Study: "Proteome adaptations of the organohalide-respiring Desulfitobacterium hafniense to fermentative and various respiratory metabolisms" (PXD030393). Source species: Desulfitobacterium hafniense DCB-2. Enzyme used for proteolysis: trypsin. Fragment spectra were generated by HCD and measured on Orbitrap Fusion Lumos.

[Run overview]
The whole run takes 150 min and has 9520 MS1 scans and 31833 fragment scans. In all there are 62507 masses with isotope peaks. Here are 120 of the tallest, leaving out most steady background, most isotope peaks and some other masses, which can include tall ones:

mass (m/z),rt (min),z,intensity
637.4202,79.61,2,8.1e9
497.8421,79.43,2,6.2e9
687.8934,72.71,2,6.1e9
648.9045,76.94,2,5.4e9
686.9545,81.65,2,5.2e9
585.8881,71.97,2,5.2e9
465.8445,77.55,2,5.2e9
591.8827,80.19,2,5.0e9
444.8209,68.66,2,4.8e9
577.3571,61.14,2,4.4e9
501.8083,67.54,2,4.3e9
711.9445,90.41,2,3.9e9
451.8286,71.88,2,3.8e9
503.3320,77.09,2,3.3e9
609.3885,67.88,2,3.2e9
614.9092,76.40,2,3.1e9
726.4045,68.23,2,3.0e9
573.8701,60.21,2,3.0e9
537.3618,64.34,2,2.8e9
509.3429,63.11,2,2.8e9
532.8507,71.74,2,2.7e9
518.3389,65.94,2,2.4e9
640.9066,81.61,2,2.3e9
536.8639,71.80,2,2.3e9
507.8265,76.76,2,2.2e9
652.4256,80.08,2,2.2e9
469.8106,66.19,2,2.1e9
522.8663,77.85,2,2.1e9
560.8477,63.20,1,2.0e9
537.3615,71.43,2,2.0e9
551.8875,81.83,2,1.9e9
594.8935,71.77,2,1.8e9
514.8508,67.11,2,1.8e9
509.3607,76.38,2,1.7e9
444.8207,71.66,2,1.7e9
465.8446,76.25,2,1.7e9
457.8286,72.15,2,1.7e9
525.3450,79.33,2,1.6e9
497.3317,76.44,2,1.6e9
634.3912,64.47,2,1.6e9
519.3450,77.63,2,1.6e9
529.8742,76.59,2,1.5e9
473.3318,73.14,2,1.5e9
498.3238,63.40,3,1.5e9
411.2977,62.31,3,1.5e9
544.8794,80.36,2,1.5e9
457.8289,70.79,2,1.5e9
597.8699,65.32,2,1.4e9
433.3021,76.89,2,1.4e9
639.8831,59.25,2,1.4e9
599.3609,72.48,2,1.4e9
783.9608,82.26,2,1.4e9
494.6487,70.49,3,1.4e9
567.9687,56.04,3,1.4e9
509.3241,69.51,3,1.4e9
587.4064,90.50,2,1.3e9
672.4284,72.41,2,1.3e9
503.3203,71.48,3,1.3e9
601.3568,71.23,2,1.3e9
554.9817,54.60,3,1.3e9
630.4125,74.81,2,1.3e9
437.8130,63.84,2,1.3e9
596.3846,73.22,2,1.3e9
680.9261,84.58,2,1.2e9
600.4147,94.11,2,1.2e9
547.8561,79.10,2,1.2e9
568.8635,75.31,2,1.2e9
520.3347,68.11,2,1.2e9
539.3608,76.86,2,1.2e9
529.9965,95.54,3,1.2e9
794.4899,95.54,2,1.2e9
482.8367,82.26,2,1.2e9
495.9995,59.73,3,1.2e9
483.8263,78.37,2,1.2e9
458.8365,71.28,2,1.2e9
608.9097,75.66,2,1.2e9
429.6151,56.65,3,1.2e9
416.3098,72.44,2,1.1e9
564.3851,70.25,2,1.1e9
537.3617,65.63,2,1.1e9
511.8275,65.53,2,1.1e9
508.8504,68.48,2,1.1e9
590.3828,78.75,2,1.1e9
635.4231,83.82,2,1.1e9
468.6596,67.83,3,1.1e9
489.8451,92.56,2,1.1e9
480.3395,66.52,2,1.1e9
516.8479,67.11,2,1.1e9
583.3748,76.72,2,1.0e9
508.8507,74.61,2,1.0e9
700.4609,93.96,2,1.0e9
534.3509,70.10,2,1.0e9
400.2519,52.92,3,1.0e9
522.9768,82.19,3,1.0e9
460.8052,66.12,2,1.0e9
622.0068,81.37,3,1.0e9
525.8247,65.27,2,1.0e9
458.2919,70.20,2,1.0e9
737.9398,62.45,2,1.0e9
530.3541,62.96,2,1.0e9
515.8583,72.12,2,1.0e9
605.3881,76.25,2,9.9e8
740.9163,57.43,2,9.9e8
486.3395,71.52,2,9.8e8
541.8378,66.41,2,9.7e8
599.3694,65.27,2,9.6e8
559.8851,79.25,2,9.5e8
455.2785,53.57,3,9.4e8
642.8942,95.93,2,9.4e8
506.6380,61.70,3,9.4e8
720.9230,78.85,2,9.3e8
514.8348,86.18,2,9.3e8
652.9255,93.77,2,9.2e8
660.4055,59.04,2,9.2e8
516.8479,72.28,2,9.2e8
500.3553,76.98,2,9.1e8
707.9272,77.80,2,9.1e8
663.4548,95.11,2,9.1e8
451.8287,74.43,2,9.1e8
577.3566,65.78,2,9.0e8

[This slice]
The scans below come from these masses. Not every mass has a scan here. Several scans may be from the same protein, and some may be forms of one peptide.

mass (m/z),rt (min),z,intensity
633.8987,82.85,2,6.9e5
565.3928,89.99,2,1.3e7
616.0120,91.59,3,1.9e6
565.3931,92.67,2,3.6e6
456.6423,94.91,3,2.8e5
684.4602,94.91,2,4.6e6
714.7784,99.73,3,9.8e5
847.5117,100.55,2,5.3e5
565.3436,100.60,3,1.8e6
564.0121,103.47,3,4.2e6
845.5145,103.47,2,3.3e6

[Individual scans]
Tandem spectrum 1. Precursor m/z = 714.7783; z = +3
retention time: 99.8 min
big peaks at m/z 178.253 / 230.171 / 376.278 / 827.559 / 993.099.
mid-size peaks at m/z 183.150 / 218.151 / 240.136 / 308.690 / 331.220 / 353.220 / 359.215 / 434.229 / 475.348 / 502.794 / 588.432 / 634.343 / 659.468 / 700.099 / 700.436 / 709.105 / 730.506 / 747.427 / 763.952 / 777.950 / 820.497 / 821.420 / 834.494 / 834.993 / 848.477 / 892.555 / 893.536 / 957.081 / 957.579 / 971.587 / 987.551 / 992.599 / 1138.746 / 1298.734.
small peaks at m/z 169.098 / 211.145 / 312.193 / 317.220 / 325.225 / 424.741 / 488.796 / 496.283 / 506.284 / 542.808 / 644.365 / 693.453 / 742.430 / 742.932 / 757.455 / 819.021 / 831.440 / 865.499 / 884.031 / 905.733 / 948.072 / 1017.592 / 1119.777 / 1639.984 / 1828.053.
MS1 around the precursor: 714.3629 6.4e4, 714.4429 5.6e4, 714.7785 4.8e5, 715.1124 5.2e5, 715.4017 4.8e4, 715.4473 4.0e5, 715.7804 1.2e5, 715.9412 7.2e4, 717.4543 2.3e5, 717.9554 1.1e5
Putative peptide: (tmt)-EFQLTRPLTPAALVK(tmt)
Posterior probability: 99%
Source protein: Transposase (Dhaf_4186, B8FTV1)
Matched peaks:
* 169.098 = PA internal
* 183.150 = PL-CO internal
* 211.145 = PL internal
* 230.171 = tag ion
* 240.136 = PAA internal
* 312.193 = PLT internal
* 331.220 = a1
* 353.220 = PAAL internal
* 359.215 = b1
* 376.278 = y1
* 475.348 = y2
* 502.794 = b6²⁺
* 506.284 = b2
* 542.808 = b7-NH3²⁺
* 588.432 = y3
* 634.343 = b3
* 659.468 = y4
* 709.105 = precursor-NH3³⁺
* 730.506 = y5
* 742.430 = b11²⁺
* 742.932 = b11²⁺ M+1
* 747.427 = b4
* 777.950 = b12²⁺
* 819.021 = y13²⁺
* 827.559 = y6
* 834.494 = b13²⁺
* 834.993 = b13²⁺ M+1
* 848.477 = b5
* 884.031 = b14²⁺
* 892.555 = y14²⁺
* 987.551 = b6-NH3
* 1138.746 = y9
* 1298.734 = b9-NH3

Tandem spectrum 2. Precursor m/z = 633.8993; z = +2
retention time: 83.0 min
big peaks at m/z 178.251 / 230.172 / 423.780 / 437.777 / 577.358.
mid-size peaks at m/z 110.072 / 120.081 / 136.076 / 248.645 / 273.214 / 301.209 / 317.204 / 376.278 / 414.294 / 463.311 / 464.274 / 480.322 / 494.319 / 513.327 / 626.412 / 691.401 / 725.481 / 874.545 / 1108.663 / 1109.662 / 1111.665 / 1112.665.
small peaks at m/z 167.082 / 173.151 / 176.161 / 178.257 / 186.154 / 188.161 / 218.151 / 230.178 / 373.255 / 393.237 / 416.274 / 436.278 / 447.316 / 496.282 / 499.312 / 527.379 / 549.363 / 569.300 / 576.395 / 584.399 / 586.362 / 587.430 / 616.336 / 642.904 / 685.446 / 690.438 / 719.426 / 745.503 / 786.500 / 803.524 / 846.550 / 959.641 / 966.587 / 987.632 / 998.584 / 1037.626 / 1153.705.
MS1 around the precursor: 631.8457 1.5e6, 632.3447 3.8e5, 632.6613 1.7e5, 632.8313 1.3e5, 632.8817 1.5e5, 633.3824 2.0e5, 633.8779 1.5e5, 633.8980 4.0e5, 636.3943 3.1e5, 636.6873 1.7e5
Putative peptide: (tmt)-AYLNLSK(tmt)
Posterior probability: 99%
Source protein: Transposase (Dhaf_4186, B8FTV1)
Matched peaks:
* 136.076 = imm(Y)
* 230.172 = tag ion
* 273.214 = a1
* 301.209 = b1
* 376.278 = y1
* 436.278 = a2
* 463.311 = y2
* 464.274 = b2
* 549.363 = a3
* 576.395 = y3
* 577.358 = b3
* 690.438 = y4
* 691.401 = b4
* 786.500 = y5-NH3
* 803.524 = y5
* 966.587 = y6

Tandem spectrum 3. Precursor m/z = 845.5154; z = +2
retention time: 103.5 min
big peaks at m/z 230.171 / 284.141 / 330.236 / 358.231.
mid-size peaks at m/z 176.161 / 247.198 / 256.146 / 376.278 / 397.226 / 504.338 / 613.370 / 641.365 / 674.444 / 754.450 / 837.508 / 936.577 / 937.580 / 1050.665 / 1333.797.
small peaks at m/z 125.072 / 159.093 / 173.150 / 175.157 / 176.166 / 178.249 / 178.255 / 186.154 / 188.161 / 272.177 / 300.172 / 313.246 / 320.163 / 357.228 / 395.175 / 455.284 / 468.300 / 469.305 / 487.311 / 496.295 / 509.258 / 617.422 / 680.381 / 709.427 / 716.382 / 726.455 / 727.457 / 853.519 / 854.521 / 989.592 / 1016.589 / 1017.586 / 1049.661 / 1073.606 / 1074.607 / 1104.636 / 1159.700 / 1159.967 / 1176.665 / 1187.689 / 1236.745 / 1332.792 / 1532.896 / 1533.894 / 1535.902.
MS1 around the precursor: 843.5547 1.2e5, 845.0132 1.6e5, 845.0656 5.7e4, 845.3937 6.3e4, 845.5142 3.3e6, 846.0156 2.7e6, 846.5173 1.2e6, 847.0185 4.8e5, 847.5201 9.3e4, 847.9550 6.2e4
Putative peptide: (tmt)-QPWIVYGLQK(tmt)
Posterior probability: 99%
Source protein: Cytochrome bd ubiquinol oxidase subunit I (Dhaf_1310, B8G248)
Matched peaks:
* 159.093 = imm(W)
* 230.171 = tag ion
* 256.146 = PW-CO internal
* 272.177 = WI-CO internal
* 284.141 = PW internal
* 300.172 = WI internal
* 320.163 = VYG internal
* 330.236 = a1
* 358.231 = b1
* 376.278 = y1
* 397.226 = PWI internal
* 455.284 = b2
* 487.311 = y2-NH3
* 496.295 = PWIV internal
* 504.338 = y2
* 613.370 = a3
* 617.422 = y3
* 641.365 = b3
* 674.444 = y4
* 716.382 = PWIVYG internal
* 726.455 = a4
* 754.450 = b4
* 837.508 = y5
* 853.519 = b5
* 854.521 = b5 M+1
* 936.577 = y6
* 937.580 = y6 M+1
* 1016.589 = b6
* 1049.661 = y7
* 1073.606 = b7
* 1332.792 = y9

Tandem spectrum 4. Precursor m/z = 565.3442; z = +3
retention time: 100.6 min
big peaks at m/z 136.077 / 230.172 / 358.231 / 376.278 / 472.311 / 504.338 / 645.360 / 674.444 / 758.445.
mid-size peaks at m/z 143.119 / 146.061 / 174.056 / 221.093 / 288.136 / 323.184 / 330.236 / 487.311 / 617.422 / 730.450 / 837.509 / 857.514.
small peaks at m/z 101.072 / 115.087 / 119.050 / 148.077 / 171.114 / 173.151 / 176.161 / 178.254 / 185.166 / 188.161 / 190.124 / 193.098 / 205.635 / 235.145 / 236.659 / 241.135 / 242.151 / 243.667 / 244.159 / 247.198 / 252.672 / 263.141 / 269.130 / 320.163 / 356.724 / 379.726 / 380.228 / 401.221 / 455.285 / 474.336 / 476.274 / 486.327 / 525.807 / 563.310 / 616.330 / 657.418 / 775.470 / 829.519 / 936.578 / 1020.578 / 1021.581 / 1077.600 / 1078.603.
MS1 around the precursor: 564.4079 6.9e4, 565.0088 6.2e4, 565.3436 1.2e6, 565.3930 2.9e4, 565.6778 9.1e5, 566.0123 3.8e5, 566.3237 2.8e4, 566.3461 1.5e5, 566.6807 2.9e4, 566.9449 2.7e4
Relative to scan 3, the neutral mass is about 3.99 Da heavier. The peaks in common include that scan's b1, b2, y1, y2, y3, y4, y5 and y6. Shifted by that mass: that scan's b3 to 645.360, b4 to 758.445, b5 to 857.514, b6 to 1020.578, b7 to 1077.600.
Putative peptide: (tmt)-QPW(kyn)IVYGLQK(tmt)
Posterior probability: 90%
Source protein: Cytochrome bd ubiquinol oxidase subunit I (Dhaf_1310, B8G248)
Matched peaks:
* 101.072 = imm(Q)
* 136.077 = imm(Y)
* 143.119 = GL-CO internal
* 171.114 = GL internal
* 193.098 = YG-CO internal
* 221.093 = YG internal
* 230.172 = tag ion
* 235.145 = VY-CO internal
* 242.151 = LQ internal
* 244.159 = y2-NH3²⁺
* 252.672 = y2²⁺
* 263.141 = VY internal
* 288.136 = PW(kyn) internal
* 320.163 = VYG internal
* 330.236 = a1
* 358.231 = b1
* 376.278 = y1
* 401.221 = PW(kyn)I internal
* 455.285 = b2
* 486.327 = y2-H2O
* 487.311 = y2-NH3
* 504.338 = y2
* 617.422 = y3
* 645.360 = b3
* 657.418 = y4-NH3
* 674.444 = y4
* 730.450 = a4
* 758.445 = b4
* 829.519 = a5
* 837.509 = y5
* 857.514 = b5
* 936.578 = y6
* 1020.578 = b6
* 1021.581 = b6 M+1
* 1077.600 = b7
* 1078.603 = b7 M+1

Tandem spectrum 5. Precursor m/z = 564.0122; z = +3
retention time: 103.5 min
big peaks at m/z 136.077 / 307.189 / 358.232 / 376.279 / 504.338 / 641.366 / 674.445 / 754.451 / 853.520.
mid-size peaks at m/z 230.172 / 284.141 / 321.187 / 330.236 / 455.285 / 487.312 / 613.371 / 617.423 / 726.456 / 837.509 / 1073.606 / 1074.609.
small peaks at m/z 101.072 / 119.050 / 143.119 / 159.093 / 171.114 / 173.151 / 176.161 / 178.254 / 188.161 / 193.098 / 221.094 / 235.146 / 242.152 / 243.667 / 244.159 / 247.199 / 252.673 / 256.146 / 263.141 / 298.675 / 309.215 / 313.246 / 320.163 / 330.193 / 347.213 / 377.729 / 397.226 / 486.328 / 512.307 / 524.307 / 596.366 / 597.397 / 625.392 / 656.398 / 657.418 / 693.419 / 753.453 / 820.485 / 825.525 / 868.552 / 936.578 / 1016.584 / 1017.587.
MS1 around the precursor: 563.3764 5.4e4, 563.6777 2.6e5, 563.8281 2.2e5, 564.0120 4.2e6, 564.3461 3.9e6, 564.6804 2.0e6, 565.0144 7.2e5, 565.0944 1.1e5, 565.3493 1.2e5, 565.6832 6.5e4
Same neutral mass as scan 3, at another charge and at about the same time. Recurring here: scan 3's b6, b7, y1, y2, y3, y4, y5 and y6.
Putative peptide: (tmt)-QPWIVYGLQK(tmt)
Posterior probability: 99%
Source protein: Cytochrome bd ubiquinol oxidase subunit I (Dhaf_1310, B8G248)
Matched peaks:
* 101.072 = imm(Q)
* 136.077 = imm(Y)
* 143.119 = GL-CO internal
* 159.093 = imm(W)
* 171.114 = GL internal
* 193.098 = YG-CO internal
* 221.094 = YG internal
* 230.172 = tag ion
* 235.146 = VY-CO internal
* 242.152 = LQ internal
* 244.159 = y2-NH3²⁺
* 252.673 = y2²⁺
* 256.146 = PW-CO internal
* 263.141 = VY internal
* 284.141 = PW internal
* 309.215 = y3²⁺
* 320.163 = VYG internal
* 330.236 = a1
* 358.232 = b1
* 376.279 = y1
* 397.226 = PWI internal
* 455.285 = b2
* 486.328 = y2-H2O
* 487.312 = y2-NH3
* 504.338 = y2
* 613.371 = a3
* 617.423 = y3
* 641.366 = b3
* 657.418 = y4-NH3
* 674.445 = y4
* 726.456 = a4
* 754.451 = b4
* 820.485 = y5-NH3
* 825.525 = a5
* 837.509 = y5
* 853.520 = b5
* 936.578 = y6
* 1016.584 = b6
* 1017.587 = b6 M+1
* 1073.606 = b7
* 1074.609 = b7 M+1

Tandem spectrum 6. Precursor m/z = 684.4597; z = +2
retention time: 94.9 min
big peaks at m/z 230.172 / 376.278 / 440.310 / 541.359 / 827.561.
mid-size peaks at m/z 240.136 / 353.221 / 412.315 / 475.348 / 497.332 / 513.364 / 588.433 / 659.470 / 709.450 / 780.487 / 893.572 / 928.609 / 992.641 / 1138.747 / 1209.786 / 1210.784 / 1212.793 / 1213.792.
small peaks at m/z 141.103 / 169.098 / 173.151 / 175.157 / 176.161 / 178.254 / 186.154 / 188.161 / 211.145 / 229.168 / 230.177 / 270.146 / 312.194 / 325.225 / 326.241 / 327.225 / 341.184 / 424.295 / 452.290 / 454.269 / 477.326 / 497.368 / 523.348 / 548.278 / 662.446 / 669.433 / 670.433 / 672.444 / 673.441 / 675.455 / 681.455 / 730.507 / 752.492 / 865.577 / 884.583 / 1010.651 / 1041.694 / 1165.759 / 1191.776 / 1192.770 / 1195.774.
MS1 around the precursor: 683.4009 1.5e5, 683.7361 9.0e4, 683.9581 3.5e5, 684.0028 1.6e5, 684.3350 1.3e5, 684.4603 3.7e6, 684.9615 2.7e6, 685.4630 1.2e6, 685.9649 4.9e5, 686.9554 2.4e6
Against scan 1, the neutral mass is about 774.41 Da lighter. Recurring here: scan 1's y1, y2, y3, y4, y5 and y6.
Putative peptide: (tmt)-PLTPAALVK(tmt)
Posterior probability: 99%
Source protein: Transposase (Dhaf_4186, B8FTV1)
Matched peaks:
* 141.103 = PA-CO internal
* 169.098 = PA internal
* 230.172 = tag ion
* 240.136 = PAA internal
* 270.146 = TPA internal
* 312.194 = LTP internal
* 327.225 = b1
* 341.184 = TPAA internal
* 353.221 = PAAL internal
* 376.278 = y1
* 412.315 = a2
* 440.310 = b2
* 452.290 = PAALV internal
* 475.348 = y2
* 513.364 = a3
* 523.348 = b3-H2O
* 541.359 = b3
* 588.433 = y3
* 659.470 = y4
* 675.455 = precursor-H2O²⁺
* 681.455 = a5
* 709.450 = b5
* 730.507 = y5
* 752.492 = a6
* 780.487 = b6
* 827.561 = y6
* 865.577 = a7
* 893.572 = b7
* 928.609 = y7
* 992.641 = b8
* 1041.694 = y8

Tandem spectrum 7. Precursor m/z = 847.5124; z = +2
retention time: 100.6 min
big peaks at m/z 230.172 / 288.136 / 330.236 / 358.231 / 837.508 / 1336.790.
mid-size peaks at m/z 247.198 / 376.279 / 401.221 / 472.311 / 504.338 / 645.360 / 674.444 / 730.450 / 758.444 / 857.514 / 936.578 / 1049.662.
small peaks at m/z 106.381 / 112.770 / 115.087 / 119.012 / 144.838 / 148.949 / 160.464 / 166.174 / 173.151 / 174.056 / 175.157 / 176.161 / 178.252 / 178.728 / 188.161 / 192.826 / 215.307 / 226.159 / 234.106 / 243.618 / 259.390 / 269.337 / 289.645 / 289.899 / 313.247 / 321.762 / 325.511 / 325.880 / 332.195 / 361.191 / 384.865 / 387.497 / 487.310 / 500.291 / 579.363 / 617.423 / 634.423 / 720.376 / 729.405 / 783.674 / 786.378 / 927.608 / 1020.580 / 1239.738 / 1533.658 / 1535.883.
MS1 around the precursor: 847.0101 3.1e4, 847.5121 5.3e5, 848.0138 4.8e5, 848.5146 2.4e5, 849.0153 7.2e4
Same neutral mass as scan 4, at another charge and at about the same time. Recurring here: that scan's b5, b6, y1, y2, y3, y4, y5 and y6.
Putative peptide: (tmt)-QPW(kyn)IVYGLQK(tmt)
Posterior probability: 90%
Source protein: Cytochrome bd ubiquinol oxidase subunit I (Dhaf_1310, B8G248)
Matched peaks:
* 230.172 = tag ion
* 288.136 = PW(kyn) internal
* 330.236 = a1
* 358.231 = b1
* 376.279 = y1
* 401.221 = PW(kyn)I internal
* 487.310 = y2-NH3
* 500.291 = PW(kyn)IV internal
* 504.338 = y2
* 617.423 = y3
* 645.360 = b3
* 674.444 = y4
* 720.376 = PW(kyn)IVYG internal
* 730.450 = a4
* 758.444 = b4
* 837.508 = y5
* 857.514 = b5
* 936.578 = y6
* 1020.580 = b6
* 1049.662 = y7
* 1239.738 = y8
* 1336.790 = y9

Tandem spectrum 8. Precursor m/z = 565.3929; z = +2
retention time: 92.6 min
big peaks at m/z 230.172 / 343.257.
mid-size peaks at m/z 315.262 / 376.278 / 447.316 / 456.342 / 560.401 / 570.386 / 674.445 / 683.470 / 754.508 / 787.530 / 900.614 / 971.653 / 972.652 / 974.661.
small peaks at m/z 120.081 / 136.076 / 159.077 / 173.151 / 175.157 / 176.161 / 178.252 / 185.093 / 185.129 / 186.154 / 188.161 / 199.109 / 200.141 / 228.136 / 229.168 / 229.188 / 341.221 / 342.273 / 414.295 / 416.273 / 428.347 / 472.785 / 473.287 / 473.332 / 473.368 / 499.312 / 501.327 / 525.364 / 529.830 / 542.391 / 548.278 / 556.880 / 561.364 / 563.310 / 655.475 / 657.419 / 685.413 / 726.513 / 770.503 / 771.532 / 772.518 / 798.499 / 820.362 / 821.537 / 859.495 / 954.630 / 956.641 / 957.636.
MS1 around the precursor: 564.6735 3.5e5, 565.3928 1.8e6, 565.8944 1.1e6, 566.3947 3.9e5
Putative peptide: (tmt)-ILGVAAK(tmt)
Posterior probability: 75%
Source protein: Oxidoreductase/nitrogenase component 1 (Dhaf_1816, B8FQH0), if the peptide is right
Matched peaks:
* 228.136 = GVA internal
* 230.172 = tag ion
* 315.262 = a1
* 341.221 = LGVA internal
* 343.257 = b1
* 376.278 = y1
* 428.347 = a2
* 447.316 = y2
* 456.342 = b2
* 501.327 = y3-NH3
* 556.880 = precursor-NH3²⁺
* 655.475 = a5
* 657.419 = y5-NH3
* 674.445 = y5
* 683.470 = b5
* 726.513 = a6
* 754.508 = b6
* 770.503 = y6-NH3
* 787.530 = y6

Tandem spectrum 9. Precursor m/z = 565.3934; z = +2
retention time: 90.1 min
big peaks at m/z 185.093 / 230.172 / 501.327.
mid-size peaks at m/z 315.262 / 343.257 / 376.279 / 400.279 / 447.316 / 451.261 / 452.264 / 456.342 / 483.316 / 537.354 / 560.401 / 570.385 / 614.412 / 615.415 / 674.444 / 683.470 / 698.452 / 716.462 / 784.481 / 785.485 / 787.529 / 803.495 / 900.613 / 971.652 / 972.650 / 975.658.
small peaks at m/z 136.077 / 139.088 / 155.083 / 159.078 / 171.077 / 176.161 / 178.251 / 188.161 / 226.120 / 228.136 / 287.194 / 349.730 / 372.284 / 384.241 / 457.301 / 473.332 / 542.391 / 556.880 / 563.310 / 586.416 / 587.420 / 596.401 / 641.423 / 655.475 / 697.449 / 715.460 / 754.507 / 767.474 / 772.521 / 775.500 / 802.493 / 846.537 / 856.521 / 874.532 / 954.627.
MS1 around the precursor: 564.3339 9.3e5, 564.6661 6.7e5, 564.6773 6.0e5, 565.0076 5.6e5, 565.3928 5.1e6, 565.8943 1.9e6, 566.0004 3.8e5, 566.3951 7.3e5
Putative peptide: (tmt)-ILGVAAK(tmt)
Posterior probability: 75%
Source protein: Oxidoreductase/nitrogenase component 1 (Dhaf_1816, B8FQH0), if the peptide is right
Matched peaks:
* 228.136 = GVA internal
* 230.172 = tag ion
* 315.262 = a1
* 343.257 = b1
* 376.279 = y1
* 447.316 = y2
* 456.342 = b2
* 501.327 = y3-NH3
* 556.880 = precursor-NH3²⁺
* 655.475 = a5
* 674.444 = y5
* 683.470 = b5
* 754.507 = b6
* 787.529 = y6

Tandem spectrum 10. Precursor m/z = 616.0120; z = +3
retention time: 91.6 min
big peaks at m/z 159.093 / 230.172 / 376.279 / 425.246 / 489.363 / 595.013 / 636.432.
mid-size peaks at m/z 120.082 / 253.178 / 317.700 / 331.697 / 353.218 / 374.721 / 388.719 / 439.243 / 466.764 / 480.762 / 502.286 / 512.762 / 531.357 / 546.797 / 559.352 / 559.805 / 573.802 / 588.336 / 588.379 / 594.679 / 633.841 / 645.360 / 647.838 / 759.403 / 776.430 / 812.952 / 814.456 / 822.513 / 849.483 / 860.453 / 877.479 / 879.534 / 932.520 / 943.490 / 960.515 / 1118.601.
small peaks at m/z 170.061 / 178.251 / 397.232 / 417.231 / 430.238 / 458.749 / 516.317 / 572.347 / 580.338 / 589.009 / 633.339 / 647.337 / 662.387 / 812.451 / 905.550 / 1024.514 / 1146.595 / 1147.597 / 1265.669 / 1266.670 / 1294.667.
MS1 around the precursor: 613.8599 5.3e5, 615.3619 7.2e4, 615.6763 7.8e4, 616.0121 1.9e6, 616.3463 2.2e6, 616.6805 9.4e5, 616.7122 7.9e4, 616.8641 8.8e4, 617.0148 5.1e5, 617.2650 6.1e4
Putative peptide: (tmt)-RFENTM(ox)WFLK(tmt)
Posterior probability: 99%
Source protein: Cytochrome bd ubiquinol oxidase subunit I (Dhaf_1310, B8G248)
Matched peaks:
* 120.082 = imm(F)
* 159.093 = imm(W)
* 230.172 = tag ion
* 331.697 = b3²⁺
* 376.279 = y1
* 388.719 = b4²⁺
* 430.238 = b5-H2O²⁺
* 439.243 = b5²⁺
* 489.363 = y2
* 512.762 = b6²⁺
* 516.317 = b2-NH3
* 594.679 = precursor-CH4SO³⁺
* 636.432 = y3
* 645.360 = b3-NH3
* 662.387 = b3
* 759.403 = b4-NH3
* 776.430 = b4
* 822.513 = y4
* 849.483 = a5
* 860.453 = b5-NH3
* 877.479 = b5
* 905.550 = y5-CH4SO
* 960.515 = b6-CH4SO
* 1024.514 = b6
* 1146.595 = b7-CH4SO
* 1147.597 = b7-CH4SO M+1

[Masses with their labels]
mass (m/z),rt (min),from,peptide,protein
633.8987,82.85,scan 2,(tmt)-AYLNLSK(tmt),Transposase (B8FTV1)
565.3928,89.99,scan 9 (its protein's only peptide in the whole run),(tmt)-ILGVAAK(tmt) (uncertain),"Oxidoreductase/nitrogenase component 1 (B8FQH0), if the peptide is right (rests on one peptide)"
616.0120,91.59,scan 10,(tmt)-RFENTM(ox)WFLK(tmt),Cytochrome bd ubiquinol oxidase subunit I (B8G248)
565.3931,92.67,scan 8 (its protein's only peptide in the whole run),(tmt)-ILGVAAK(tmt) (uncertain),"Oxidoreductase/nitrogenase component 1 (B8FQH0), if the peptide is right (rests on one peptide)"
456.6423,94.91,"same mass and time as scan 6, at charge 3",(tmt)-PLTPAALVK(tmt),Transposase (B8FTV1)
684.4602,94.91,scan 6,(tmt)-PLTPAALVK(tmt),Transposase (B8FTV1)
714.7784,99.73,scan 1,(tmt)-EFQLTRPLTPAALVK(tmt),Transposase (B8FTV1)
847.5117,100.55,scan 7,(tmt)-QPW(kyn)IVYGLQK(tmt),Cytochrome bd ubiquinol oxidase subunit I (B8G248)
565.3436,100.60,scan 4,(tmt)-QPW(kyn)IVYGLQK(tmt),Cytochrome bd ubiquinol oxidase subunit I (B8G248)
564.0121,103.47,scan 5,(tmt)-QPWIVYGLQK(tmt),Cytochrome bd ubiquinol oxidase subunit I (B8G248)
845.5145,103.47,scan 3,(tmt)-QPWIVYGLQK(tmt),Cytochrome bd ubiquinol oxidase subunit I (B8G248)

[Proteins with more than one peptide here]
- Scans 1, 2 and 6: 3 peptides of Transposase (Dhaf_4186, B8FTV1). These scans cover residues 97-111 and 244-250 of its 509 residues.
- Scans 3, 4, 5, 7 and 10: 2 peptides of Cytochrome bd ubiquinol oxidase subunit I (Dhaf_1310, B8G248). These scans cover residues 355-364 and 389-398 of its 462 residues.